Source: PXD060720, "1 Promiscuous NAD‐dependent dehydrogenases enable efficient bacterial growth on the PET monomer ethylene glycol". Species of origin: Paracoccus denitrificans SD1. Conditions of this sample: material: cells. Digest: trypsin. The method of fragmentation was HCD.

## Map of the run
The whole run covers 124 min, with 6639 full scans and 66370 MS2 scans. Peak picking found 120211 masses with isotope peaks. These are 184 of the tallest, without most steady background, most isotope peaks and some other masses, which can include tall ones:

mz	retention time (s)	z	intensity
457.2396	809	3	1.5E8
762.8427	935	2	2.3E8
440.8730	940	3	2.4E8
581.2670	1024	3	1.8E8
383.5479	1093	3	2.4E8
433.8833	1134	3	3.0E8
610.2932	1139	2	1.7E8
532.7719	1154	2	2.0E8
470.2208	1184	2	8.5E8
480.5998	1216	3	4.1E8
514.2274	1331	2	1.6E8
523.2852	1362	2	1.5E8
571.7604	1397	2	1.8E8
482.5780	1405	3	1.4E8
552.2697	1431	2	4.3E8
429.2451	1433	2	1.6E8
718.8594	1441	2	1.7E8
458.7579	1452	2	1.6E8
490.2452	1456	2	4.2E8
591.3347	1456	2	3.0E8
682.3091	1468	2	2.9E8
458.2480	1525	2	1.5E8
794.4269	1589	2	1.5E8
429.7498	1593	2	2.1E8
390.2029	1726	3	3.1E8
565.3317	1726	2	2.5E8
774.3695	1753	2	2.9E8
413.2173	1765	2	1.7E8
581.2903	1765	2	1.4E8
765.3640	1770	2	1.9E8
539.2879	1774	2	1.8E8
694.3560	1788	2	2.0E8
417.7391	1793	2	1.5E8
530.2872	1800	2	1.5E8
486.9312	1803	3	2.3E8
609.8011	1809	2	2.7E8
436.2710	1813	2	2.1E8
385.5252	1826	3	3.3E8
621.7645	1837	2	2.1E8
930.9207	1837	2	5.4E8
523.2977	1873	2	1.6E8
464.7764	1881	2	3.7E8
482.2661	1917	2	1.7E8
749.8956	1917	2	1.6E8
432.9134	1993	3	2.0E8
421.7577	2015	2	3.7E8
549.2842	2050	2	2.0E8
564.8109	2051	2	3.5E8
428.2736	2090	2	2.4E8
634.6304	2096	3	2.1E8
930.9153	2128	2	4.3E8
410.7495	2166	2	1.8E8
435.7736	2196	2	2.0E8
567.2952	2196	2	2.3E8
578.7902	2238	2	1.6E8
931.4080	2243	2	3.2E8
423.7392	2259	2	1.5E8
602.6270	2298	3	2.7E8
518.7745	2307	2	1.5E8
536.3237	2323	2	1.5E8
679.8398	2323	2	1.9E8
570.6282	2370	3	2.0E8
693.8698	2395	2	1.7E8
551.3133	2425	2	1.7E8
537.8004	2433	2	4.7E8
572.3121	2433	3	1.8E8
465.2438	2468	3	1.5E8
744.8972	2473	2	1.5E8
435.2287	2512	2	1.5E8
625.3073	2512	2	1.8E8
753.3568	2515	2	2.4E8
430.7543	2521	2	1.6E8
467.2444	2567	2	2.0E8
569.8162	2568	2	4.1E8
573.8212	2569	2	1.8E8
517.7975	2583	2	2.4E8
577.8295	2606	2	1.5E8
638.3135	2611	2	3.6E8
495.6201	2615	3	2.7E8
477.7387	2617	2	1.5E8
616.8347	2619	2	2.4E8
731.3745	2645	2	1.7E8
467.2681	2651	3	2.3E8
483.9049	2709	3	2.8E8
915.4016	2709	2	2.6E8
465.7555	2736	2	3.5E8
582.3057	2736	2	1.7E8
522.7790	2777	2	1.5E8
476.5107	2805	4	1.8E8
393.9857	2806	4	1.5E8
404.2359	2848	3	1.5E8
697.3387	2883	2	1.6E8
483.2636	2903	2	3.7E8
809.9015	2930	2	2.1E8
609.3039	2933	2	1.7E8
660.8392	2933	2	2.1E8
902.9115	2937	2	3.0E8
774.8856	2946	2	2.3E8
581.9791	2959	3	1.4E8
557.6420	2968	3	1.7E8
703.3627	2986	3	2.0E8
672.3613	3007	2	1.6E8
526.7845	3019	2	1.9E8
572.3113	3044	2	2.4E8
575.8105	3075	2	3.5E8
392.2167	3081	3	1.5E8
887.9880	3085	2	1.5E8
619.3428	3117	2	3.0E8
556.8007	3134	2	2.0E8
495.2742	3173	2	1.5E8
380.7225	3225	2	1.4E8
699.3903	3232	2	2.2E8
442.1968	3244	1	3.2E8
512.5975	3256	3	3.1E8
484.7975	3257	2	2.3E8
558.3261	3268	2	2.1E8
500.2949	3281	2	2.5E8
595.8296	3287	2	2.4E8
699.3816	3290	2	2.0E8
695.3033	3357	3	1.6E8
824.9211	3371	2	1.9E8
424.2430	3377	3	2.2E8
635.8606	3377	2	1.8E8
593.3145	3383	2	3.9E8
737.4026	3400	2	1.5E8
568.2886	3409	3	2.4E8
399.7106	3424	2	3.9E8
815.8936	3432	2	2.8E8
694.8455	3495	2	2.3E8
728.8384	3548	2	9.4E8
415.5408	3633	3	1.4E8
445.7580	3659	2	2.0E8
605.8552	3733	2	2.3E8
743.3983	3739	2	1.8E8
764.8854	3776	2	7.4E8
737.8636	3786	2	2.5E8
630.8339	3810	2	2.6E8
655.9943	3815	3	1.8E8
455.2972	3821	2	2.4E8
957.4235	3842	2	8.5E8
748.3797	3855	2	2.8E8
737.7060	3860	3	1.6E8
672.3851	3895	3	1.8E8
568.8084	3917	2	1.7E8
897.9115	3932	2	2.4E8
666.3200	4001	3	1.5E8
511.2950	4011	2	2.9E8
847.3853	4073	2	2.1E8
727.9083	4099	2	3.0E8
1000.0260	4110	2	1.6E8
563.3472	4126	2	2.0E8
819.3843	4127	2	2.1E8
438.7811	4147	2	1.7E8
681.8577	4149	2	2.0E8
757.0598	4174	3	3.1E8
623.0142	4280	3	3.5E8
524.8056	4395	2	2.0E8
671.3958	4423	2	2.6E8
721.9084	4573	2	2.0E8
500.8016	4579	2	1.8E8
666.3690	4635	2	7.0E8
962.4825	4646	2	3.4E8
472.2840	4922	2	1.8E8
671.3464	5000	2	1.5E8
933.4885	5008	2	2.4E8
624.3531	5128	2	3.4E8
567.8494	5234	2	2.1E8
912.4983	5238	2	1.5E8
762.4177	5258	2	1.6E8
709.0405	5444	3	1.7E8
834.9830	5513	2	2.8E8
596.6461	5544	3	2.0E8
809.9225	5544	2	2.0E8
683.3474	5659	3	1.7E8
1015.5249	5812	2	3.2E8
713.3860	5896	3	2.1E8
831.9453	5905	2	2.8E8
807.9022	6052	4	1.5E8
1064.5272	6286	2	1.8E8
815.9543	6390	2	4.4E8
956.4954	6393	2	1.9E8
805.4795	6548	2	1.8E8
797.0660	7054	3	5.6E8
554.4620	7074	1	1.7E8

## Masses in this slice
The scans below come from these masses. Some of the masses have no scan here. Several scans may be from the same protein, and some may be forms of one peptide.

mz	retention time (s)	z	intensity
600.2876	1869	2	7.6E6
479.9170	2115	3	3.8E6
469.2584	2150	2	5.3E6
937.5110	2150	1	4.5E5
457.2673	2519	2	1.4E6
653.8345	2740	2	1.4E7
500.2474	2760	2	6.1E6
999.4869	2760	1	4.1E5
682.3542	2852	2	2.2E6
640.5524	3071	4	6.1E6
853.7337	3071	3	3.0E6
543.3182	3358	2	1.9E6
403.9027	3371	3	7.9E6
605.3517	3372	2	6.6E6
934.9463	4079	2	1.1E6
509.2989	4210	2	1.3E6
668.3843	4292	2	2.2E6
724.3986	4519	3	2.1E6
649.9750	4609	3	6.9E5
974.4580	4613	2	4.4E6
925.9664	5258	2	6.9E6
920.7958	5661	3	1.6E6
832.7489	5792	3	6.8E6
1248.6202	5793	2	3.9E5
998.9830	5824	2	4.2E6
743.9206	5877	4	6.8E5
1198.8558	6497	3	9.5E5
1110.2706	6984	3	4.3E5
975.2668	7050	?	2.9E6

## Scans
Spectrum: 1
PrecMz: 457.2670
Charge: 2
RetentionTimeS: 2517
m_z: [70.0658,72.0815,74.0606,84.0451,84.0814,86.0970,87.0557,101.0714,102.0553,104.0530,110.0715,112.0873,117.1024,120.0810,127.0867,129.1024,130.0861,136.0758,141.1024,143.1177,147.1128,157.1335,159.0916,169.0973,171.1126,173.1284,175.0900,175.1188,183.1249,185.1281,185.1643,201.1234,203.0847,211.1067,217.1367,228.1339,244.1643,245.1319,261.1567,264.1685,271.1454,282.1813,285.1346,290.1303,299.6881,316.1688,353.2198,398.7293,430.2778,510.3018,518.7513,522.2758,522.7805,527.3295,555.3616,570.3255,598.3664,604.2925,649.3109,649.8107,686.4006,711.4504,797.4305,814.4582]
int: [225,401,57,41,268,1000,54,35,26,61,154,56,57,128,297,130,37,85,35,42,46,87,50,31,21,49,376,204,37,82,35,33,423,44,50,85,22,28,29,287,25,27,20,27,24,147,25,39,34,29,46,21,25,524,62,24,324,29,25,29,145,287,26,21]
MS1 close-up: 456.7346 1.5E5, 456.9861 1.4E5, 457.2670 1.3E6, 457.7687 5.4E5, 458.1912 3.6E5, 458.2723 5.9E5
Candidate: AMIAPALAR (confident, 99%)
Source protein: Molybdopterin molybdenumtransferase (Pden_2141, A1B3Y9)
Fragment annotation: {"y1+": 175.12, "y4+": 430.28, "y5+": 527.33, "y5++": 264.17, "y6+": 598.37, "y6++": 299.69, "y7+": 711.45, "b2+": 203.08, "b3+": 316.17, "y5-NH3+": 510.30, "a2+": 175.09, "internal-AP-CO": 141.10, "internal-IA-CO": 157.13, "internal-AP": 169.10, "internal-IA": 185.13, "internal-MI-CO": 217.14, "internal-MI": 245.13, "internal-IAP": 282.18, "internal-IAPA": 353.22, "immonium P": 70.07, "immonium L/I": 86.10, "immonium M": 104.05, "immonium R-NH3": 112.09}

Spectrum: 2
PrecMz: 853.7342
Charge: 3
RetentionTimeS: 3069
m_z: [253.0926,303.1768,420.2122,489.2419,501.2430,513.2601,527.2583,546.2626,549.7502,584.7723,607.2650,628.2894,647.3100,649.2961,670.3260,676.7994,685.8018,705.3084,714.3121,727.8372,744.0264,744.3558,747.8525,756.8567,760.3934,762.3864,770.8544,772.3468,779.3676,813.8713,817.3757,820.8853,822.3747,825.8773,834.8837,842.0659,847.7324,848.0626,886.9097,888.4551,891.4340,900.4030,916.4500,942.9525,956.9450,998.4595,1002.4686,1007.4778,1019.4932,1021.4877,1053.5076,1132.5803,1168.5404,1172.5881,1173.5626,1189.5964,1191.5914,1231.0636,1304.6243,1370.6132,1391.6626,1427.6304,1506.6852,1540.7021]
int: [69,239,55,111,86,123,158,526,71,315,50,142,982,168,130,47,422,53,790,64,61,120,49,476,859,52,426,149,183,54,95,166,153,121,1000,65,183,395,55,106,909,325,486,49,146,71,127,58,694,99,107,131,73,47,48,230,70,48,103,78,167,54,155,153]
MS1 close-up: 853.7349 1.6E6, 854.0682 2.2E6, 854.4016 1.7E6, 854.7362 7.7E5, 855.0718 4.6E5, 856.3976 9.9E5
Candidate: VDDYRPAVHDSDGLQMLTGGEQR (confident, 99%)
Source protein: Glucans biosynthesis protein G (Pden_1314, A1B1M5)
Fragment annotation: {"y2+": 303.18, "y4+": 489.24, "y5+": 546.26, "y6+": 647.31, "y7+": 760.39, "y8+": 891.43, "y9+": 1019.49, "y10+": 1132.58, "y11+": 1189.60, "y12+": 1304.62, "y13+": 1391.66, "y14+": 1506.69, "y15++": 822.37, "y20+++": 744.03, "b5+": 649.30, "b7+": 817.38, "b8+": 916.45, "b9+": 1053.51, "b9++": 527.26, "b10+": 1168.54, "b10++": 584.77, "b11++": 628.29, "b12++": 685.80, "b13+": 1427.63, "b13++": 714.31, "b14+": 1540.70, "b14++": 770.85, "b15++": 834.88, "b16++": 900.40, "b17++": 956.95, "b18++": 1007.48, "y9-NH3+": 1002.47, "y9-H2O++": 501.24, "b12-H2O++": 676.80, "b13-H2O++": 705.31, "b15-H2O++": 825.88, "b18-H2O++": 998.46, "a8+": 888.46, "precursor-H2O+++": 847.73, "precursor-NH3+++": 848.06, "internal-HD": 253.09, "y20+++ isotope": 744.36}

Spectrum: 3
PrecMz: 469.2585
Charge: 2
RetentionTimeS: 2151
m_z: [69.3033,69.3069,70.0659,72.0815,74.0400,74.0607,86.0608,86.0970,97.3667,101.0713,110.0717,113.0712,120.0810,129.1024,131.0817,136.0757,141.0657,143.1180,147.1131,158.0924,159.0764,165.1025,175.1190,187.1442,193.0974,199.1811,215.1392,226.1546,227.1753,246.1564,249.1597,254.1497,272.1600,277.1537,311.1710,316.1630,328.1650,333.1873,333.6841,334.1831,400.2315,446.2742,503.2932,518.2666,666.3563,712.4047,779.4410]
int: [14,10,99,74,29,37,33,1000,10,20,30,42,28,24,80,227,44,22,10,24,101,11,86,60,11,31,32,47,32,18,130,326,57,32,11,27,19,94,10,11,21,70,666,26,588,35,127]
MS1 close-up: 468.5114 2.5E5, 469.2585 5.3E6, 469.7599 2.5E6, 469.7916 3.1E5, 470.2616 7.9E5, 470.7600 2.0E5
Candidate: GTLYGLSAR (confident, 99%)
Source protein: Glucans biosynthesis protein G (Pden_1314, A1B1M5)
Fragment annotation: {"y1+": 175.12, "y2+": 246.16, "y3+": 333.19, "y4+": 446.27, "y5+": 503.29, "y6+": 666.36, "y6++": 333.68, "y7+": 779.44, "b2+": 159.08, "b3+": 272.16, "y1-NH3+": 158.09, "y3-NH3+": 316.16, "b2-H2O+": 141.07, "b3-H2O+": 254.15, "a2+": 131.08, "internal-TL-CO": 187.14, "internal-TL": 215.14, "internal-LY-CO": 249.16, "internal-LY": 277.15, "immonium T": 74.06, "immonium L/I": 86.10, "immonium Y": 136.08}

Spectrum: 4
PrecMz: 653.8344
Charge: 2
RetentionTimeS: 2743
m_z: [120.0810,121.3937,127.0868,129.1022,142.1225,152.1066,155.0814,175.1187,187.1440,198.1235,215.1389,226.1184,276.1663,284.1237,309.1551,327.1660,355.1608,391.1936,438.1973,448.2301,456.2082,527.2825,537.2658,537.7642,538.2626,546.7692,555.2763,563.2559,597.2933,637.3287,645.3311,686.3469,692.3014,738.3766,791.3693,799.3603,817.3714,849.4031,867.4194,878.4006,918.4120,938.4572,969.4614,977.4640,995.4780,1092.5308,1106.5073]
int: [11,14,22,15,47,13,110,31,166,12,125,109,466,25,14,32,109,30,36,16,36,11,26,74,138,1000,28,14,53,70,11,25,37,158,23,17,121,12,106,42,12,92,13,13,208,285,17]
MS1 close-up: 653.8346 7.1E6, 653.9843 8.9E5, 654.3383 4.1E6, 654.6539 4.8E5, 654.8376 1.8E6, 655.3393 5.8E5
Candidate: ITPGAETVFDTR (confident, 99%)
Source protein: Glucans biosynthesis protein G (Pden_1314, A1B1M5)
Fragment annotation: {"y1+": 175.12, "y2+": 276.17, "y3+": 391.19, "y4+": 538.26, "y5+": 637.33, "y6+": 738.38, "y7+": 867.42, "y8+": 938.46, "y9+": 995.48, "y10+": 1092.53, "y10++": 546.77, "y11++": 597.29, "b2+": 215.14, "y7-H2O+": 849.40, "y9-H2O+": 977.46, "y10-H2O++": 537.76, "a2+": 187.14, "internal-PG-CO": 127.09, "internal-PG": 155.08, "internal-PGA": 226.12, "internal-TPGA": 327.17, "internal-PGAE": 355.16, "internal-PGAET": 456.21, "internal-PGAETV": 555.28, "immonium F": 120.08}

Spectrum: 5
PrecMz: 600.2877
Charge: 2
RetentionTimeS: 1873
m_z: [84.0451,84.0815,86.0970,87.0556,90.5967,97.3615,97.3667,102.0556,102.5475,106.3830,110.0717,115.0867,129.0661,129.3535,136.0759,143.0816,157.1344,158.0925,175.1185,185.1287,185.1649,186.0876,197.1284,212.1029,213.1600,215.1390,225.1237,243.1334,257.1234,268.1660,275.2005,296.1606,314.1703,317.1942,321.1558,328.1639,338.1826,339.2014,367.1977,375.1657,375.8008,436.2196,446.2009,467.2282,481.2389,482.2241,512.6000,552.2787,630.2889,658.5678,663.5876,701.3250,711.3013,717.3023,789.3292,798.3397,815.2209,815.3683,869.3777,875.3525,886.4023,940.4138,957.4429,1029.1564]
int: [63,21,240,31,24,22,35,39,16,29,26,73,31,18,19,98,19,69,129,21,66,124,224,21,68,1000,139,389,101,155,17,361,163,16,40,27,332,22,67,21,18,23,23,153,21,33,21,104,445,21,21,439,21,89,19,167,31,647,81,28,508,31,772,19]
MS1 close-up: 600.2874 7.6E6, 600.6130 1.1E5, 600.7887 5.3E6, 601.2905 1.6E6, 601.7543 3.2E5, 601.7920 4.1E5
Candidate: ELAANAYEYR (confident, 99%)
Source protein: Glucans biosynthesis protein G (Pden_1314, A1B1M5)
Fragment annotation: {"y1+": 175.12, "y2+": 338.18, "y3+": 467.23, "y4+": 630.29, "y5+": 701.33, "y6+": 815.37, "y7+": 886.40, "y8+": 957.44, "b2+": 243.13, "b3+": 314.17, "y1-NH3+": 158.09, "y2-NH3+": 321.16, "y6-NH3+": 798.34, "y7-NH3+": 869.38, "y8-NH3+": 940.41, "b2-H2O+": 225.12, "b3-H2O+": 296.16, "b4-H2O+": 367.20, "b5-H2O+": 481.24, "b5-NH3+": 482.22, "b6-H2O+": 552.28, "a1+": 102.06, "a2+": 215.14, "internal-AA-CO": 115.09, "internal-AA": 143.08, "internal-LA-CO": 157.13, "internal-LA": 185.13, "internal-AN": 186.09, "internal-AAN": 257.12, "internal-AANA": 328.16, "immonium E-H2O": 84.05, "immonium L/I": 86.10, "immonium N": 87.06, "immonium Y": 136.08}

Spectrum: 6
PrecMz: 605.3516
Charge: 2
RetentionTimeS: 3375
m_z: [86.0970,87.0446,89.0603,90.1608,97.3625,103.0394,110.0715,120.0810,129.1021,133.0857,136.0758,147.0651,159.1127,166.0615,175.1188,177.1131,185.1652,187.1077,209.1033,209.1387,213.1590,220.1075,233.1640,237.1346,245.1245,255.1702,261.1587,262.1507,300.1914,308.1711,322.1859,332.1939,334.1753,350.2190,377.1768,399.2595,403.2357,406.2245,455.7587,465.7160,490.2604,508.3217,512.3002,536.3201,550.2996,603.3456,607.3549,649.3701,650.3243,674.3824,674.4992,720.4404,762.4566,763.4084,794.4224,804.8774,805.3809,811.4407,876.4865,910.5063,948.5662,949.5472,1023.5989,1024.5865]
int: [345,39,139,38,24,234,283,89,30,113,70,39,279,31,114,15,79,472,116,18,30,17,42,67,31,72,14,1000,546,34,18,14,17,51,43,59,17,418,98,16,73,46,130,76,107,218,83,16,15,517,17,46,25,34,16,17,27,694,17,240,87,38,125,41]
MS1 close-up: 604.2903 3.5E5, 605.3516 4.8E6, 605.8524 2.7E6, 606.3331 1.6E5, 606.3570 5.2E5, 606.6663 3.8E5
Candidate: SVLVHALLDSR (confident, 99%)
Source protein: Glucans biosynthesis protein G (Pden_1314, A1B1M5)
Fragment annotation: {"y1+": 175.12, "y2+": 262.15, "y3+": 377.18, "y4+": 490.26, "y5+": 603.35, "y6+": 674.38, "y7+": 811.44, "y7++": 406.22, "y8+": 910.51, "y8++": 455.76, "y9+": 1023.60, "y9++": 512.30, "b2+": 187.11, "b3+": 300.19, "b4+": 399.26, "b5+": 536.32, "b6+": 607.35, "b7+": 720.44, "y2-NH3+": 245.12, "y7-NH3+": 794.42, "a2+": 159.11, "a5+": 508.32, "internal-VL-CO": 185.17, "internal-HA": 209.10, "internal-VH-CO": 209.14, "internal-VL": 213.16, "internal-VH": 237.13, "internal-VHA": 308.17, "internal-HAL": 322.19, "internal-LVH": 350.22, "immonium L/I": 86.10, "immonium H": 110.07}

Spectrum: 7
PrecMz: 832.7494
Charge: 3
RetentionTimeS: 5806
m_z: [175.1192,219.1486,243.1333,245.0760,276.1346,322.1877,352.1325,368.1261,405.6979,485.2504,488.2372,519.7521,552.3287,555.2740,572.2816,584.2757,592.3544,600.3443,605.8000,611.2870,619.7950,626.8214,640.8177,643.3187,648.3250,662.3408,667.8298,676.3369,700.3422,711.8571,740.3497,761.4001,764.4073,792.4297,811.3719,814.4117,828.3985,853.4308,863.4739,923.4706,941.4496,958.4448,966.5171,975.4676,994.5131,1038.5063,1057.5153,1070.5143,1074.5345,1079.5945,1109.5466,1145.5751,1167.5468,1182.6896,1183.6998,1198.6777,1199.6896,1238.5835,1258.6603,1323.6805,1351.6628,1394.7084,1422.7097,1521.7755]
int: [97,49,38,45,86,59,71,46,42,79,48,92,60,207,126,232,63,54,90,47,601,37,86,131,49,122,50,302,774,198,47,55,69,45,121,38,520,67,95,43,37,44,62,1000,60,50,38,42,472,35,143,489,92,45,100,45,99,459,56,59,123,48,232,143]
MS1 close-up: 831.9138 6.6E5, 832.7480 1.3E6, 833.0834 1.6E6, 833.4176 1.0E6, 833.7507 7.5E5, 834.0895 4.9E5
Candidate: APLNRPDVMDEIAVFQGASYFR (confident, 99%)
Source protein: Glucans biosynthesis protein G (Pden_1314, A1B1M5)
Fragment annotation: {"y1+": 175.12, "y2+": 322.19, "y3+": 485.25, "y4+": 572.28, "y5+": 643.32, "y6+": 700.34, "y7+": 828.40, "y8+": 975.47, "y8++": 488.24, "y9+": 1074.53, "y10+": 1145.58, "y11+": 1258.66, "b5+": 552.33, "b7+": 764.41, "b8+": 863.47, "b9+": 994.51, "b10+": 1109.55, "b10++": 555.27, "b11+": 1238.58, "b11++": 619.80, "b12+": 1351.66, "b12++": 676.34, "b13+": 1422.71, "b13++": 711.86, "b14+": 1521.78, "y7-NH3+": 811.37, "y7-H2O++": 405.70, "y8-NH3+": 958.44, "y9-NH3+": 1057.52, "b11-NH3++": 611.29, "b12-NH3++": 667.83, "a9+": 966.52, "a12+": 1323.68, "a13+": 1394.71, "internal-EI": 243.13, "internal-DE": 245.08, "internal-FQ": 276.13}

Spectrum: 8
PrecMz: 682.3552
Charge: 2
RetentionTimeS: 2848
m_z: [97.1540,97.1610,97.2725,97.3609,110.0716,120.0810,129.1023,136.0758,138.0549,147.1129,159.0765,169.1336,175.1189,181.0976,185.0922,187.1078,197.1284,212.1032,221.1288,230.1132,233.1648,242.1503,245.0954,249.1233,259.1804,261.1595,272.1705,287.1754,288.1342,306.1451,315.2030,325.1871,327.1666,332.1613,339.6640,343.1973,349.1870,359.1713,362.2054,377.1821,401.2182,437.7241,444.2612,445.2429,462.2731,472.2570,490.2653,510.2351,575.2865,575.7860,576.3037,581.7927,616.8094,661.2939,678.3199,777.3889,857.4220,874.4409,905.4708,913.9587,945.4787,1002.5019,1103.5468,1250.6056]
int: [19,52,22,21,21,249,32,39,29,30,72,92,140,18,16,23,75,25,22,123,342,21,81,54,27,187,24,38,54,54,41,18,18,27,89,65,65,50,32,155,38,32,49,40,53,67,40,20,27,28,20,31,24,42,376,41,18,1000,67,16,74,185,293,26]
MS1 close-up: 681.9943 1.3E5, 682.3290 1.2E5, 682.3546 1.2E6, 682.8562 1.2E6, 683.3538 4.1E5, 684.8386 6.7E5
Candidate: IFTGAPVPAGYDR (confident, 99%)
Source protein: Molybdopterin molybdenumtransferase (Pden_2141, A1B3Y9)
Fragment annotation: {"y1+": 175.12, "y4+": 510.24, "y6+": 678.32, "y6++": 339.66, "y7+": 777.39, "y8+": 874.44, "y8++": 437.72, "y9+": 945.48, "y10+": 1002.50, "y11+": 1103.55, "y12+": 1250.61, "b2+": 261.16, "b3+": 362.21, "b5+": 490.27, "y6-NH3+": 661.29, "y8-NH3+": 857.42, "y12-H2O++": 616.81, "b4-H2O+": 401.22, "b5-H2O+": 472.26, "a2+": 233.16, "a5+": 462.27, "internal-TG": 159.08, "internal-PV-CO": 169.13, "internal-PV": 197.13, "internal-TGA-H2O": 212.10, "internal-FT-CO": 221.13, "internal-TGA": 230.11, "internal-FT": 249.12, "internal-FTG-H2O": 288.13, "internal-FTG": 306.15, "internal-GAPV": 325.19, "internal-TGAP": 327.17, "internal-FTGA": 377.18, "immonium F": 120.08, "immonium Y": 136.08}

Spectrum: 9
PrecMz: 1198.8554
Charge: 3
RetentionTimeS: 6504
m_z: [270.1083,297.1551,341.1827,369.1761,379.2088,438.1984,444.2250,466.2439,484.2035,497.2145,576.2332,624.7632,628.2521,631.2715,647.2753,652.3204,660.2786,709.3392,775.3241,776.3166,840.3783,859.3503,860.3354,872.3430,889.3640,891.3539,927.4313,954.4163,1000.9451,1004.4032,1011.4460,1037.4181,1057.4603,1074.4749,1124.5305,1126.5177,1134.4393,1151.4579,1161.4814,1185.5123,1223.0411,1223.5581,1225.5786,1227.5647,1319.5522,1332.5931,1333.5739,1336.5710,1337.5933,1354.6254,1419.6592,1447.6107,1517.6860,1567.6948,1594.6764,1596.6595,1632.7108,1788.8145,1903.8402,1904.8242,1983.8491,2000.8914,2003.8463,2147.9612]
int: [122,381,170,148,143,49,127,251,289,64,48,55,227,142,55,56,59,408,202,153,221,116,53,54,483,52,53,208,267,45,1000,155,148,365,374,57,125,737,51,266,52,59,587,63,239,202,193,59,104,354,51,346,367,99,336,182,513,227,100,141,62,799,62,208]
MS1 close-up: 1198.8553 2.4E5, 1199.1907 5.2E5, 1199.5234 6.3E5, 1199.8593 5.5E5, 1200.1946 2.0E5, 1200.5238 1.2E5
Candidate: FDPHMFDFNPAQFPDGVDYETLGNMGWSGFR (confident, 99%)
Source protein: Glucans biosynthesis protein G (Pden_1314, A1B1M5)
Fragment annotation: {"y3+": 379.21, "y4+": 466.24, "y5+": 652.32, "y6+": 709.34, "y7+": 840.38, "y8+": 954.42, "y9+": 1011.45, "y10+": 1124.53, "y11+": 1225.58, "y12+": 1354.63, "y13+": 1517.69, "y14+": 1632.71, "y16+": 1788.81, "y17+": 1903.84, "y18+": 2000.89, "y18++": 1000.95, "y19+": 2147.96, "y19++": 1074.47, "b4+": 497.21, "b5+": 628.25, "b6+": 775.32, "b8+": 1037.42, "b9+": 1151.46, "b9++": 576.23, "b10++": 624.76, "b11+": 1319.55, "b11++": 660.28, "b12+": 1447.61, "b13+": 1594.68, "y12-NH3+": 1337.59, "y18-NH3+": 1983.85, "b7-H2O+": 872.34, "b9-NH3+": 1134.44, "internal-PDG": 270.11, "internal-PAQ": 297.16, "internal-PDGV": 369.18, "internal-PAQF": 444.23, "internal-PDGVD": 484.20}

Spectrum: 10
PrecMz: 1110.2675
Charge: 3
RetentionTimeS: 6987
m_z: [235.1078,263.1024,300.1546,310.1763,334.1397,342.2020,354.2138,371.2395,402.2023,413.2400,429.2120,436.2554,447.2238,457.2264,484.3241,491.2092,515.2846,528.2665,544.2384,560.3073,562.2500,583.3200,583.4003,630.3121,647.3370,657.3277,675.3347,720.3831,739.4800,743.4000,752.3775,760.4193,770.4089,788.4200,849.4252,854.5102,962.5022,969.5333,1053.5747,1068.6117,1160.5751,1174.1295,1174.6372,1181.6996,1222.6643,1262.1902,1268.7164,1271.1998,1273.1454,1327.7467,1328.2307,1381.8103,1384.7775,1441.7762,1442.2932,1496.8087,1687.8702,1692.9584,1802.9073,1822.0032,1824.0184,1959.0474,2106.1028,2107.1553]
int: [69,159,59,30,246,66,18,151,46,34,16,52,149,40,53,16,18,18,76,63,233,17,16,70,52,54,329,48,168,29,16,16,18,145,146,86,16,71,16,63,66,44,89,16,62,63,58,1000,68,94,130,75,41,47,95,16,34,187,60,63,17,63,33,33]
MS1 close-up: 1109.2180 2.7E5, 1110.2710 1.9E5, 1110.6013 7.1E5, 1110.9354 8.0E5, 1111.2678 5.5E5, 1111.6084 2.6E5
Candidate: DFALDLLPPGAIFHEPVDISLVDDGVVIPVR (confident, 99%)
Source protein: Glucans biosynthesis protein G (Pden_1314, A1B1M5)
Fragment annotation: {"y3+": 371.24, "y4+": 484.32, "y5+": 583.40, "y7+": 739.48, "y8+": 854.51, "y9+": 969.53, "y10+": 1068.61, "y11+": 1181.70, "y12+": 1268.72, "y13+": 1381.81, "y14+": 1496.81, "y16+": 1692.96, "y17+": 1822.00, "y18+": 1959.05, "y19+": 2106.10, "y19++": 1053.57, "y22++": 1174.13, "y23++": 1222.66, "y24++": 1271.20, "y25++": 1327.75, "y27++": 1441.78, "b2+": 263.10, "b3+": 334.14, "b4+": 447.22, "b5+": 562.25, "b6+": 675.33, "b7+": 788.42, "y3-NH3+": 354.21, "y24-H2O++": 1262.19, "b4-H2O+": 429.21, "b5-H2O+": 544.24, "b6-H2O+": 657.33, "b7-H2O+": 770.41, "a2+": 235.11, "a6+": 647.34, "a7+": 760.42, "internal-ALD": 300.15, "internal-LDL": 342.20, "internal-ALDL": 413.24, "internal-PPGAI": 436.26, "internal-PPGAIF": 583.32, "y22++ isotope": 1174.64}

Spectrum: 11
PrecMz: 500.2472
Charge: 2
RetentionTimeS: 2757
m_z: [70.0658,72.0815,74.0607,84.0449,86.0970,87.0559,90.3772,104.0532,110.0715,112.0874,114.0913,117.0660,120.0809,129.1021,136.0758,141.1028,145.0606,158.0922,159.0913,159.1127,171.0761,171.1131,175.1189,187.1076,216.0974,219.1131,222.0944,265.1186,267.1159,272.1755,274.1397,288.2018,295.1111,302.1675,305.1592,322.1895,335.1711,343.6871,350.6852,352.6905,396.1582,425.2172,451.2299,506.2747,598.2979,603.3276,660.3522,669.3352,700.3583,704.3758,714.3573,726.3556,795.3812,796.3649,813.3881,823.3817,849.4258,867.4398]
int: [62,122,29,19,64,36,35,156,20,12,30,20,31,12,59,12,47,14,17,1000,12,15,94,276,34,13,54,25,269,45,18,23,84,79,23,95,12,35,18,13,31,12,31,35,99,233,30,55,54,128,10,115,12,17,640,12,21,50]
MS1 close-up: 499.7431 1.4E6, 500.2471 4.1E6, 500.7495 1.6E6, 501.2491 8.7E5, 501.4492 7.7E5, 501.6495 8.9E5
Candidate: SVSGAFEFR (confident, 99%)
Source protein: Glucans biosynthesis protein G (Pden_1314, A1B1M5)
Fragment annotation: {"y1+": 175.12, "y2+": 322.19, "y3+": 451.23, "y4+": 598.30, "y5+": 669.34, "y5++": 335.17, "y6+": 726.36, "y7+": 813.39, "b2+": 187.11, "b3+": 274.14, "y1-NH3+": 158.09, "y2-NH3+": 305.16, "y7-H2O+": 795.38, "y7-NH3+": 796.36, "a2+": 159.11, "internal-SG-CO": 117.07, "internal-SG": 145.06, "internal-SGA": 216.10, "internal-AF": 219.11, "immonium V": 72.08, "immonium E-H2O": 84.04, "immonium R-NH3": 112.09, "immonium F": 120.08}

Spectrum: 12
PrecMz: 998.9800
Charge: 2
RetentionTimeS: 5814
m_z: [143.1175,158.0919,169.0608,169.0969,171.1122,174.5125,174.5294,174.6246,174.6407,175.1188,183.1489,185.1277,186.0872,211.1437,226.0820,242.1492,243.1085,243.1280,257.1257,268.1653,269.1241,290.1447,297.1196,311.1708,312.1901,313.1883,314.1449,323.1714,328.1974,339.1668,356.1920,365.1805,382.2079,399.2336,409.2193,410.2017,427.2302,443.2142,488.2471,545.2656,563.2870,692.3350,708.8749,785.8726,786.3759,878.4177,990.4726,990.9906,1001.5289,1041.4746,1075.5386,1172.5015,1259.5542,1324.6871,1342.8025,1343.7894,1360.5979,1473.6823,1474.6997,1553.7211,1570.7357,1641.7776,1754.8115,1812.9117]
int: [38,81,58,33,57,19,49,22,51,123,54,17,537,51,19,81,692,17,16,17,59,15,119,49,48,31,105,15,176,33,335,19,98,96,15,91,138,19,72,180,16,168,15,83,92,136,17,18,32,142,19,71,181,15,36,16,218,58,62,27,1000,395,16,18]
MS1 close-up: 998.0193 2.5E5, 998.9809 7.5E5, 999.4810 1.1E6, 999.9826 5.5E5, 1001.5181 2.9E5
Candidate: NAGIAPLTSMYWFGPTDR (confident, 99%)
Source protein: Glucans biosynthesis protein G (Pden_1314, A1B1M5)
Fragment annotation: {"y1+": 175.12, "y2+": 290.14, "y4+": 488.25, "y5+": 545.27, "y6+": 692.34, "y7+": 878.42, "y8+": 1041.47, "y10+": 1259.55, "y11+": 1360.60, "y12+": 1473.68, "y13+": 1570.74, "y13++": 785.87, "y14+": 1641.78, "b2+": 186.09, "b3+": 243.11, "b4+": 356.19, "b5+": 427.23, "y13-NH3+": 1553.72, "b2-NH3+": 169.06, "b3-NH3+": 226.08, "b4-NH3+": 339.17, "b5-H2O+": 409.22, "b5-NH3+": 410.20, "a2+": 158.09, "a4+": 328.20, "a5+": 399.23, "precursor-NH3++": 990.47, "internal-GI-CO": 143.12, "internal-AP": 169.10, "internal-GI": 171.11, "internal-PL-CO": 183.15, "internal-IA": 185.13, "internal-PL": 211.14, "internal-AGI": 242.15, "internal-PLT": 312.19, "internal-AGIA": 313.19, "y13++ isotope": 786.38}

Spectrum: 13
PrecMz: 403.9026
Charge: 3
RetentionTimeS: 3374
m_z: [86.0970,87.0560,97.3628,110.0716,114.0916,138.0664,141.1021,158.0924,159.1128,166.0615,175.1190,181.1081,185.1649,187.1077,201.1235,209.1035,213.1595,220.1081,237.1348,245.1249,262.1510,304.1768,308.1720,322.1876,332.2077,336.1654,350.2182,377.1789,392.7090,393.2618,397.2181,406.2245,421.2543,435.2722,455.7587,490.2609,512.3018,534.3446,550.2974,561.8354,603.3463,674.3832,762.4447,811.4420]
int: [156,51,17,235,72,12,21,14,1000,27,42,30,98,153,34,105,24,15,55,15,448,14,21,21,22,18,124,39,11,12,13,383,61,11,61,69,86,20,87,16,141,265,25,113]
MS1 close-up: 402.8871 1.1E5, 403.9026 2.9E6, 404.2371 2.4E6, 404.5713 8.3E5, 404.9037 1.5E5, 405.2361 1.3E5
The same neutral mass as scan 6, in a different charge state and at about the same time. Shared peaks include that scan's y3+, y4+, y5+, y6+, y7+, y7++, y8++ and y9++.
Candidate: SVLVHALLDSR (confident, 99%)
Source protein: Glucans biosynthesis protein G (Pden_1314, A1B1M5)
Fragment annotation: {"y1+": 175.12, "y2+": 262.15, "y3+": 377.18, "y4+": 490.26, "y5+": 603.35, "y6+": 674.38, "y7+": 811.44, "y7++": 406.22, "y8++": 455.76, "y8+++": 304.18, "y9++": 512.30, "y10++": 561.84, "b2+": 187.11, "y1-NH3+": 158.09, "y2-NH3+": 245.12, "y7-H2O++": 397.22, "a2+": 159.11, "internal-HA-CO": 181.11, "internal-VL-CO": 185.16, "internal-HA": 209.10, "internal-VL": 213.16, "internal-VH": 237.13, "internal-VHA": 308.17, "internal-HAL": 322.19, "internal-LVH": 350.22, "internal-LVHA": 421.25, "internal-HALL": 435.27, "immonium L/I": 86.10, "immonium H": 110.07}

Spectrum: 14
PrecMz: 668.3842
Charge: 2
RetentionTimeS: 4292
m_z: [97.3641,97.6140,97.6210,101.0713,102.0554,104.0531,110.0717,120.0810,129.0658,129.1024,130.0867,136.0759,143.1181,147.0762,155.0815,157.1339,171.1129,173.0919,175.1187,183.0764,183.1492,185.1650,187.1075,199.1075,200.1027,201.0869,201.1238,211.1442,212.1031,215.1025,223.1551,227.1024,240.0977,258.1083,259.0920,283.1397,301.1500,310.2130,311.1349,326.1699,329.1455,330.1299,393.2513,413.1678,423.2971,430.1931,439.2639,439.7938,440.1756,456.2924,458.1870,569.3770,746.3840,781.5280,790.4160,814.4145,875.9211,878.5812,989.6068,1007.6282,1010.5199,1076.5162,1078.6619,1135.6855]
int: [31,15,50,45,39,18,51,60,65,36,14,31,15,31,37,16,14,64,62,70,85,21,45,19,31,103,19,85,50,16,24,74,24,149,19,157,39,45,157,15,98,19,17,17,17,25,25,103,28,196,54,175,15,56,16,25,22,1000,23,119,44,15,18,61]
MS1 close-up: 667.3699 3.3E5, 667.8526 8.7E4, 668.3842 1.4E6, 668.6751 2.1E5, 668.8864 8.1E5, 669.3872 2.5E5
Candidate: EAGAEPLVLPLAR (confident, 99%)
Source protein: Molybdopterin molybdenumtransferase (Pden_2141, A1B3Y9)
Fragment annotation: {"y1+": 175.12, "y4+": 456.29, "y5+": 569.38, "y7+": 781.53, "y8+": 878.58, "y8++": 439.79, "y9+": 1007.63, "y10+": 1078.66, "y11+": 1135.69, "b2+": 201.09, "b3+": 258.11, "b4+": 329.15, "b5+": 458.19, "y4-NH3+": 439.26, "y9-H2O+": 989.61, "b2-H2O+": 183.08, "b3-H2O+": 240.10, "b4-H2O+": 311.13, "b5-H2O+": 440.18, "a1+": 102.06, "a2+": 173.09, "a4+": 301.15, "a5+": 430.19, "internal-AG-CO": 101.07, "internal-AG": 129.07, "internal-PL-CO": 183.15, "internal-EP-CO": 199.11, "internal-AGA": 200.10, "internal-PL": 211.14, "internal-EP": 227.10, "internal-PLV": 310.21, "internal-PLVL": 423.30}

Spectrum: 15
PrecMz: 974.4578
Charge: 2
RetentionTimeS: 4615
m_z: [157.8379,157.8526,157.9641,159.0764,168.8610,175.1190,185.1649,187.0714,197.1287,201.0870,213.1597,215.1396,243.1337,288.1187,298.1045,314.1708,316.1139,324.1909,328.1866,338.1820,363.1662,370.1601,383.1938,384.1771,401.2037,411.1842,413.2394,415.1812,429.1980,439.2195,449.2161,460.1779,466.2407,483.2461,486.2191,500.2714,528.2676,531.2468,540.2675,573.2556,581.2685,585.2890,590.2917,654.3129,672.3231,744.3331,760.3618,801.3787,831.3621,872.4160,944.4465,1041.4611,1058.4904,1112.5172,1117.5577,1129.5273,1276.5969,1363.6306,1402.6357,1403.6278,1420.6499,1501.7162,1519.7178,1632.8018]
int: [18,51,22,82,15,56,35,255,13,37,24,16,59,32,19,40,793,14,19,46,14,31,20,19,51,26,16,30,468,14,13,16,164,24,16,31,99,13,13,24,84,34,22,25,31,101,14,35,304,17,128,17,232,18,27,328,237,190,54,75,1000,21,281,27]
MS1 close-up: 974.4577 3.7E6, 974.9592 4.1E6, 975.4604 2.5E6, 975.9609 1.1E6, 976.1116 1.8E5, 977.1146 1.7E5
Candidate: DAELVGSFANLSYDQYR (confident, 99%)
Source protein: Glucans biosynthesis protein G (Pden_1314, A1B1M5)
Fragment annotation: {"y1+": 175.12, "y2+": 338.18, "y3+": 466.24, "y4+": 581.27, "y5+": 744.33, "y6+": 831.36, "y7+": 944.45, "y8+": 1058.49, "y9+": 1129.53, "y10+": 1276.60, "y11+": 1363.63, "y12+": 1420.65, "y13+": 1519.72, "y13++": 760.36, "y14+": 1632.80, "b2+": 187.07, "b3+": 316.11, "b4+": 429.20, "b5+": 528.27, "b6+": 585.29, "b7+": 672.32, "b11+": 1117.56, "y3-NH3+": 449.22, "y8-NH3+": 1041.46, "y12-H2O+": 1402.64, "y12-NH3+": 1403.63, "y13-H2O+": 1501.72, "b3-H2O+": 298.10, "b4-H2O+": 411.18, "b7-H2O+": 654.31, "b8-H2O+": 801.38, "b9-H2O+": 872.42, "a2+": 159.08, "a3+": 288.12, "a4+": 401.20, "a5+": 500.27, "internal-LV-CO": 185.16, "internal-AE": 201.09, "internal-LV": 213.16, "internal-EL-CO": 215.14, "internal-EL": 243.13, "internal-AEL": 314.17, "internal-GSFA": 363.17, "internal-AELV": 413.24}

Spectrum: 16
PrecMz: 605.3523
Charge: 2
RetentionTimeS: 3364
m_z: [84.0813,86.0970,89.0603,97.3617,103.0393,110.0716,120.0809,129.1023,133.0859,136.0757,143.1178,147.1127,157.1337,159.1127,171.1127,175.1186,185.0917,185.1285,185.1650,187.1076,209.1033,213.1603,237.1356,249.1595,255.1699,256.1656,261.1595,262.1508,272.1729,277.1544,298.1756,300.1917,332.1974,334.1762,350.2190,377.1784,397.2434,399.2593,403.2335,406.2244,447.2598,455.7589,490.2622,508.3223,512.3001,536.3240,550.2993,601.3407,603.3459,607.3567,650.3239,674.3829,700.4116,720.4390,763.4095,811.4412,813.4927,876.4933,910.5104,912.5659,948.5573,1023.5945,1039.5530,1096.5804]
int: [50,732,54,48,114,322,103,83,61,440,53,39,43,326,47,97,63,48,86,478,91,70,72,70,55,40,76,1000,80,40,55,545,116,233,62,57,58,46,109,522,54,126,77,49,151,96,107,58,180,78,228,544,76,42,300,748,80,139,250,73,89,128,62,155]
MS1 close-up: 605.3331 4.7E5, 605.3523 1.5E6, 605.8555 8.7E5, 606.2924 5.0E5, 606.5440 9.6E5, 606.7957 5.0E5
The same precursor as scan 6 and at about the same time. The peaks in common include that scan's y5+, y6+, y7+, y7++, y8+, y8++, y9+ and y9++.
Candidate: SVLVHALLDSR (confident, 99%)
Source protein: Glucans biosynthesis protein G (Pden_1314, A1B1M5)
Fragment annotation: {"y1+": 175.12, "y2+": 262.15, "y3+": 377.18, "y4+": 490.26, "y5+": 603.35, "y6+": 674.38, "y7+": 811.44, "y7++": 406.22, "y8+": 910.51, "y8++": 455.76, "y9+": 1023.59, "y9++": 512.30, "b2+": 187.11, "b3+": 300.19, "b4+": 399.26, "b5+": 536.32, "b6+": 607.36, "b7+": 720.44, "b9+": 948.56, "a2+": 159.11, "a5+": 508.32, "internal-AL-CO": 157.13, "internal-AL": 185.13, "internal-VL-CO": 185.17, "internal-HA": 209.10, "internal-VL": 213.16, "internal-VH": 237.14, "internal-LVH": 350.22, "immonium L/I": 86.10, "immonium H": 110.07}

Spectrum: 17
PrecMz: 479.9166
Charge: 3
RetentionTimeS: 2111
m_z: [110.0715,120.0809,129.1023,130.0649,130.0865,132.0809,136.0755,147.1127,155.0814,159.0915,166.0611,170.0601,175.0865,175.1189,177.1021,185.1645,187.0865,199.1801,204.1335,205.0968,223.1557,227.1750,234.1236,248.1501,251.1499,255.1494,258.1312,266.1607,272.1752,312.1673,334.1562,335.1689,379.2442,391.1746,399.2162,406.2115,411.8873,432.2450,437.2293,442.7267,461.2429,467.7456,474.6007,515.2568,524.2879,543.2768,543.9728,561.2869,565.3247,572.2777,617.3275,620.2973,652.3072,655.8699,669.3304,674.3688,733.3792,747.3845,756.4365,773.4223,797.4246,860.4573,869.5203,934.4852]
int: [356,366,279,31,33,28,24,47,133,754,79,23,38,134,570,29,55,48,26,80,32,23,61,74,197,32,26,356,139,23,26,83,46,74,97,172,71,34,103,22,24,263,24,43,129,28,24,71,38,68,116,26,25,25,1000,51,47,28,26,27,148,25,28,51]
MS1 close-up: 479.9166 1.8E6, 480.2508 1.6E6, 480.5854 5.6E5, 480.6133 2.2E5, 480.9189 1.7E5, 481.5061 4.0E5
Candidate: GFWIHKPGPQDR (confident, 99%)
Source protein: Glucans biosynthesis protein G (Pden_1314, A1B1M5)
Fragment annotation: {"y1+": 175.12, "y4+": 515.26, "y4++": 258.13, "y5+": 572.28, "y6+": 669.33, "y6++": 335.17, "y7+": 797.42, "y7++": 399.22, "y8+": 934.49, "y8++": 467.75, "y9++": 524.29, "y10++": 617.33, "y10+++": 411.89, "b2+": 205.10, "b3+": 391.17, "y6-NH3+": 652.31, "b2-H2O+": 187.09, "a2+": 177.10, "internal-PG": 155.08, "internal-IH-CO": 223.16, "internal-IH": 251.15, "internal-HK": 266.16, "internal-FW": 334.16, "internal-IHK": 379.24, "internal-WIH": 437.23, "internal-WIHK": 565.32, "immonium H": 110.07, "immonium F": 120.08, "immonium W": 159.09}

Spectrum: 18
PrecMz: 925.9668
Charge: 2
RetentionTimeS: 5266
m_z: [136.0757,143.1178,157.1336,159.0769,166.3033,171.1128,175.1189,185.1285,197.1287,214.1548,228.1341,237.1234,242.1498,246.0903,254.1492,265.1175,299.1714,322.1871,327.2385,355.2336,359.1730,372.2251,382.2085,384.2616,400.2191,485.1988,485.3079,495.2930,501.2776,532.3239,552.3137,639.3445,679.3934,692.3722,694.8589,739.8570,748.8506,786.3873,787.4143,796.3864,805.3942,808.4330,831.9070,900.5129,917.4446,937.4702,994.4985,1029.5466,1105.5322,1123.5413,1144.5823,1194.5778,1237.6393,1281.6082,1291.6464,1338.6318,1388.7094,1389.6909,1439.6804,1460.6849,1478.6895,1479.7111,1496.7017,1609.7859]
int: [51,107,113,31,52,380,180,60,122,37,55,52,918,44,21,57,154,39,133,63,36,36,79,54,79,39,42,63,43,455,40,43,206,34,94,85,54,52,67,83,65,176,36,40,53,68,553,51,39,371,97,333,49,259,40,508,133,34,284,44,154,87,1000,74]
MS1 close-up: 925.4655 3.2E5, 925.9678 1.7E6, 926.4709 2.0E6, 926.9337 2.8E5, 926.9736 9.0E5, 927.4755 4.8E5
Candidate: GLAIGTGSAEGEEFPLFR (confident, 99%)
Source protein: Glucans biosynthesis protein G (Pden_1314, A1B1M5)
Fragment annotation: {"y1+": 175.12, "y2+": 322.19, "y4+": 532.32, "y5+": 679.39, "y6+": 808.43, "y7+": 937.47, "y8+": 994.50, "y9+": 1123.54, "y10+": 1194.58, "y11+": 1281.61, "y12+": 1338.63, "y13+": 1439.68, "y14+": 1496.70, "y14++": 748.85, "y15+": 1609.79, "y15++": 805.39, "b2+": 171.11, "b3+": 242.15, "b4+": 355.23, "y9-H2O+": 1105.53, "y14-H2O+": 1478.69, "y15-H2O++": 796.39, "y16-H2O++": 831.91, "b6-H2O+": 495.29, "b7-H2O+": 552.31, "b8-H2O+": 639.34, "a2+": 143.12, "a3+": 214.15, "a4+": 327.24, "internal-LA-CO": 157.13, "internal-GT": 159.08, "internal-LA": 185.13}
Likely also present: MSMNPFDEIAVEEAIR, charge 2, m/z 926.43; its peaks: y8+ 900.51, y10+ 1144.58, y11+ 1291.65, y12+ 1388.71

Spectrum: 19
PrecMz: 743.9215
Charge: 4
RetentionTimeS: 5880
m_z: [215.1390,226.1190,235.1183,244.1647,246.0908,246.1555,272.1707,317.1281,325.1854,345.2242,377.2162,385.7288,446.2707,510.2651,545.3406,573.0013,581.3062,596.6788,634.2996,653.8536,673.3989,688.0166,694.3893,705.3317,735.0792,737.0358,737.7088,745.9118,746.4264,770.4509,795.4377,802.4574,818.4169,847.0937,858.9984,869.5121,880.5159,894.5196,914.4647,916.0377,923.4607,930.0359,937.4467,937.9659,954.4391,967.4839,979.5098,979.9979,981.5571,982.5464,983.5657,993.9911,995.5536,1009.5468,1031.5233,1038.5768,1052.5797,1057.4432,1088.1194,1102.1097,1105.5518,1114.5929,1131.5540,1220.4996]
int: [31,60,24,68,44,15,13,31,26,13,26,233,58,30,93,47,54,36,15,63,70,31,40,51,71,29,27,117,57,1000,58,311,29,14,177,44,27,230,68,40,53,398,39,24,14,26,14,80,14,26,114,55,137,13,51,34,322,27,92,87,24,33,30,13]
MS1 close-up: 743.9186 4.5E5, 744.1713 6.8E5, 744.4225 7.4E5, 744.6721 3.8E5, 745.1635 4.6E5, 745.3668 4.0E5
Candidate: FQPQRPLRPADLALLAAMNVPQVTVAR (confident, 99%)
Source protein: Molybdopterin molybdenumtransferase (Pden_2141, A1B3Y9)
Fragment annotation: {"y2+": 246.16, "y3+": 345.22, "y4+": 446.27, "y5+": 545.34, "y6+": 673.40, "y7+": 770.45, "y7++": 385.73, "y8+": 869.51, "y9+": 983.57, "y10+": 1114.59, "b11++": 653.85, "b13++": 745.91, "b14++": 802.46, "b15++": 859.00, "b15+++": 573.00, "b16++": 894.52, "b16+++": 596.68, "b17++": 930.04, "b18++": 995.55, "b19++": 1052.58, "b20++": 1102.11, "b20+++": 735.08, "y7-NH3++": 377.22, "internal-QP": 226.12, "internal-MN": 246.09, "internal-AMN": 317.13, "internal-VPQ": 325.19}

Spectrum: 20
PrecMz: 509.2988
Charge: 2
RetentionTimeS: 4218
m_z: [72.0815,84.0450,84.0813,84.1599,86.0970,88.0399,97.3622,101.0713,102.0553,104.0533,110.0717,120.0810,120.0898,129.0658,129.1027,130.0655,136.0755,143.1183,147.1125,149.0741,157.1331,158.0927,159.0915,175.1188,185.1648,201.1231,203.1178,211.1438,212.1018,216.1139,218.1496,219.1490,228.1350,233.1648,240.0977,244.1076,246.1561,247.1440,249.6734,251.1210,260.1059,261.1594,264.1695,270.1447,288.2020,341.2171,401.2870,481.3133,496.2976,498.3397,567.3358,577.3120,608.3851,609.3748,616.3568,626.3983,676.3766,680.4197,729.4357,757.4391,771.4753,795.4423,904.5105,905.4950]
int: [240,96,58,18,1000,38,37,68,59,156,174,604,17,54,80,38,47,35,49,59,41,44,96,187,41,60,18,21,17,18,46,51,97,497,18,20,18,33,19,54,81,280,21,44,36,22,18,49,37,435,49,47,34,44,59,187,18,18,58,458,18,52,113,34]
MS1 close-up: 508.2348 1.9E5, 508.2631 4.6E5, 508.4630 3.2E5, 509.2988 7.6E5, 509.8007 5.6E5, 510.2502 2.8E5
Candidate: LFMQPLIR (confident, 99%)
Source protein: Molybdopterin molybdenumtransferase (Pden_2141, A1B3Y9)
Fragment annotation: {"y1+": 175.12, "y2+": 288.20, "y3+": 401.29, "y4+": 498.34, "y4++": 249.67, "y5+": 626.40, "y6+": 757.44, "y7+": 904.51, "b2+": 261.16, "y1-NH3+": 158.09, "y4-NH3+": 481.31, "y5-NH3+": 609.37, "a2+": 233.16, "internal-PL": 211.14, "internal-MQ": 260.11, "immonium Q-NH3": 84.05, "immonium L/I": 86.10, "immonium Q": 101.07, "immonium M": 104.05, "immonium F": 120.08}

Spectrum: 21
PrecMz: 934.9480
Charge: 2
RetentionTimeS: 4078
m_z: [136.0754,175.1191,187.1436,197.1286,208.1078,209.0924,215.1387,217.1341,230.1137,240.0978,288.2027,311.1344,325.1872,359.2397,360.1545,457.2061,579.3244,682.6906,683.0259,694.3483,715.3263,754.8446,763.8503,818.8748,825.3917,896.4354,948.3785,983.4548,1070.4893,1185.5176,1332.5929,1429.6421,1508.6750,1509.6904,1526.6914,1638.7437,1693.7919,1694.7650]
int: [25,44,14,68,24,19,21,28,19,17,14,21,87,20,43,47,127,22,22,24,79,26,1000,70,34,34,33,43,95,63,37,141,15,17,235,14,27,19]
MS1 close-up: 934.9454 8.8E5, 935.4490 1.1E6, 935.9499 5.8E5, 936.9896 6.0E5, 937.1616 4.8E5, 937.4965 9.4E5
Candidate: LTQPPFDSSAMDGYALR (confident, 99%)
Source protein: Molybdopterin molybdenumtransferase (Pden_2141, A1B3Y9)
Fragment annotation: {"y1+": 175.12, "y2+": 288.20, "y3+": 359.24, "y5+": 579.32, "y6+": 694.35, "y7+": 825.39, "y8+": 896.44, "y9+": 983.45, "y10+": 1070.49, "y11+": 1185.52, "y12+": 1332.59, "y13+": 1429.64, "y13++": 715.33, "y14+": 1526.69, "y14++": 763.85, "b2+": 215.14, "b16+": 1694.77, "y14-H2O+": 1508.68, "y14-H2O++": 754.84, "y15-H2O++": 818.87, "b2-H2O+": 197.13, "b3-H2O+": 325.19, "a2+": 187.14, "internal-TQ": 230.11, "internal-PFD": 360.15, "internal-PPFD": 457.21, "immonium Y": 136.08, "y14-H2O+ isotope": 1509.69}

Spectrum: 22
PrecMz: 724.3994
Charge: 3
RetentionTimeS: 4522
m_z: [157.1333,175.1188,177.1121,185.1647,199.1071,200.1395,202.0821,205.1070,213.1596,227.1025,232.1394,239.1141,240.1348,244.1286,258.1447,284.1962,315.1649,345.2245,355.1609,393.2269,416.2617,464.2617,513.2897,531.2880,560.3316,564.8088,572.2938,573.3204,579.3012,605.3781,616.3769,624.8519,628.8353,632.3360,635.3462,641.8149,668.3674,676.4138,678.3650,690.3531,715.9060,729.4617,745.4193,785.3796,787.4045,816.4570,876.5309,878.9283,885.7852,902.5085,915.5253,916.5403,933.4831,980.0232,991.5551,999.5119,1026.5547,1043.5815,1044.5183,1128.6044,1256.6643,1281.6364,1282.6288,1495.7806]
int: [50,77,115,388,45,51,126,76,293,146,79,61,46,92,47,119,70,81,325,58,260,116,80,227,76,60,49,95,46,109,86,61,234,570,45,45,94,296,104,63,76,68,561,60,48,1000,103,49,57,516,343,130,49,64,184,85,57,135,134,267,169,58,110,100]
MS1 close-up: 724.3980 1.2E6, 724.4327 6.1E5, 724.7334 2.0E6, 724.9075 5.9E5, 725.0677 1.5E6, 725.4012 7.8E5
Candidate: VLALAHAPEPEQVALTDALGR (confident, 99%)
Source protein: Molybdopterin molybdenumtransferase (Pden_2141, A1B3Y9)
Fragment annotation: {"y1+": 175.12, "y2+": 232.14, "y3+": 345.22, "y4+": 416.26, "y5+": 531.29, "y6+": 632.34, "y7+": 745.42, "y8+": 816.46, "y9+": 915.53, "y10+": 1043.58, "y12++": 635.35, "y14+": 1495.78, "y19++": 980.02, "b2+": 213.16, "b3+": 284.20, "b6+": 605.38, "b7+": 676.41, "b9+": 902.51, "b11+": 1128.60, "b11++": 564.81, "b12+": 1256.66, "b12++": 628.84, "b13++": 678.37, "y10-NH3+": 1026.55, "y10-H2O++": 513.29, "a2+": 185.16, "internal-PE-CO": 199.11, "internal-PE": 227.10, "internal-PEQ": 355.16, "internal-ALAH": 393.23}

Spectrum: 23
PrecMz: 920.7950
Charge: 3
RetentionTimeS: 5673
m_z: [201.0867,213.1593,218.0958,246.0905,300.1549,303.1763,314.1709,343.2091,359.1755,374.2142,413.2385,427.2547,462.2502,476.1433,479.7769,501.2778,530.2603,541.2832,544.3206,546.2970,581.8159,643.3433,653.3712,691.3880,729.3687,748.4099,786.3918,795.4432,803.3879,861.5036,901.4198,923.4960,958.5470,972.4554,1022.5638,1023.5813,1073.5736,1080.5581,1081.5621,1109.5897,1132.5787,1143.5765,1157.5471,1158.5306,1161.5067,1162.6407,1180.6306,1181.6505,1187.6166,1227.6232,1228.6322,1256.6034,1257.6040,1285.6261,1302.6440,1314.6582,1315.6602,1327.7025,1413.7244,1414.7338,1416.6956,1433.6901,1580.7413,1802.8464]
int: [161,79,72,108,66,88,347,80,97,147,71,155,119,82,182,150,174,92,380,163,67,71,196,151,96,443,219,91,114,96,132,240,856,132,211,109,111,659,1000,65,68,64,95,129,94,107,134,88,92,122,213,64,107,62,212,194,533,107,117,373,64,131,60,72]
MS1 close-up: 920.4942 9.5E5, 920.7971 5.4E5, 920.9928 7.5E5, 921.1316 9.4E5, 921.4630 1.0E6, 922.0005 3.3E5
Candidate: VLSGHSTLQVSAFMDNDPLGFGLAQR (confident, 99%)
Source protein: Glucans biosynthesis protein G (Pden_1314, A1B1M5)
Fragment annotation: {"y2+": 303.18, "y3+": 374.21, "y5+": 544.32, "y6+": 691.39, "y7+": 748.41, "y9+": 958.55, "y9++": 479.78, "y10+": 1073.57, "y11+": 1187.62, "y12+": 1302.64, "y13+": 1433.69, "y14+": 1580.74, "b2+": 213.16, "b8+": 795.44, "b9+": 923.50, "b9++": 462.25, "b10+": 1022.56, "b11+": 1109.59, "b12+": 1180.63, "b13+": 1327.70, "b17+": 1802.85, "y12-NH3+": 1285.63, "b11-H2O++": 546.30, "b12-H2O++": 581.82, "internal-MDND": 476.14}

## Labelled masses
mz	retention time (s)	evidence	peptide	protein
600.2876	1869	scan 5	ELAANAYEYR	Glucans biosynthesis protein G (A1B1M5)
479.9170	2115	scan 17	GFWIHKPGPQDR	Glucans biosynthesis protein G (A1B1M5)
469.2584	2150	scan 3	GTLYGLSAR	Glucans biosynthesis protein G (A1B1M5)
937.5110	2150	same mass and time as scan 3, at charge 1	GTLYGLSAR	Glucans biosynthesis protein G (A1B1M5)
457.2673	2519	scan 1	AMIAPALAR	Molybdopterin molybdenumtransferase (A1B3Y9)
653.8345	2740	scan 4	ITPGAETVFDTR	Glucans biosynthesis protein G (A1B1M5)
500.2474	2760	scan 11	SVSGAFEFR	Glucans biosynthesis protein G (A1B1M5)
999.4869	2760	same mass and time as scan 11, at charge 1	SVSGAFEFR	Glucans biosynthesis protein G (A1B1M5)
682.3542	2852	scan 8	IFTGAPVPAGYDR	Molybdopterin molybdenumtransferase (A1B3Y9)
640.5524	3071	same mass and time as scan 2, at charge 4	VDDYRPAVHDSDGLQMLTGGEQR	Glucans biosynthesis protein G (A1B1M5)
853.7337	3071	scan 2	VDDYRPAVHDSDGLQMLTGGEQR	Glucans biosynthesis protein G (A1B1M5)
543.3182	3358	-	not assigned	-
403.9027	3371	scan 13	SVLVHALLDSR	Glucans biosynthesis protein G (A1B1M5)
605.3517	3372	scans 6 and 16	SVLVHALLDSR	Glucans biosynthesis protein G (A1B1M5)
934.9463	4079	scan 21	LTQPPFDSSAMDGYALR	Molybdopterin molybdenumtransferase (A1B3Y9)
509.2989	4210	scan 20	LFMQPLIR	Molybdopterin molybdenumtransferase (A1B3Y9)
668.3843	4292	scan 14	EAGAEPLVLPLAR	Molybdopterin molybdenumtransferase (A1B3Y9)
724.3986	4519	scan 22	VLALAHAPEPEQVALTDALGR	Molybdopterin molybdenumtransferase (A1B3Y9)
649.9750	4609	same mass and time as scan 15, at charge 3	DAELVGSFANLSYDQYR	Glucans biosynthesis protein G (A1B1M5)
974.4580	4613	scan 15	DAELVGSFANLSYDQYR	Glucans biosynthesis protein G (A1B1M5)
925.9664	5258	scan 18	GLAIGTGSAEGEEFPLFR	Glucans biosynthesis protein G (A1B1M5)
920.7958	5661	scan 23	VLSGHSTLQVSAFMDNDPLGFGLAQR	Glucans biosynthesis protein G (A1B1M5)
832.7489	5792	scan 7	APLNRPDVMDEIAVFQGASYFR	Glucans biosynthesis protein G (A1B1M5)
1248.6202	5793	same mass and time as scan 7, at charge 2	APLNRPDVMDEIAVFQGASYFR	Glucans biosynthesis protein G (A1B1M5)
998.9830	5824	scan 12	NAGIAPLTSMYWFGPTDR	Glucans biosynthesis protein G (A1B1M5)
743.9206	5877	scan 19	FQPQRPLRPADLALLAAMNVPQVTVAR	Molybdopterin molybdenumtransferase (A1B3Y9)
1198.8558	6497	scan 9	FDPHMFDFNPAQFPDGVDYETLGNMGWSGFR	Glucans biosynthesis protein G (A1B1M5)
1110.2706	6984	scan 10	DFALDLLPPGAIFHEPVDISLVDDGVVIPVR	Glucans biosynthesis protein G (A1B1M5)
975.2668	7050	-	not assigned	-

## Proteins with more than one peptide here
- Scans 1, 8, 14, 19, 20, 21 and 22: 7 peptides of Molybdopterin molybdenumtransferase (Pden_2141, A1B3Y9). These scans cover residues 11-57, 89-101, 139-165, 204-216 and 299-306 of its 390 residues.
- Scans 2, 3, 4, 5, 6, 7, 9, 10, 11, 12, 13, 15, 16, 17, 18 and 23: 14 peptides of Glucans biosynthesis protein G (Pden_1314, A1B1M5). These scans cover residues 69-95, 111-172, 175-196, 201-271, 282-299, 302-324 and 328-353 of its 532 residues.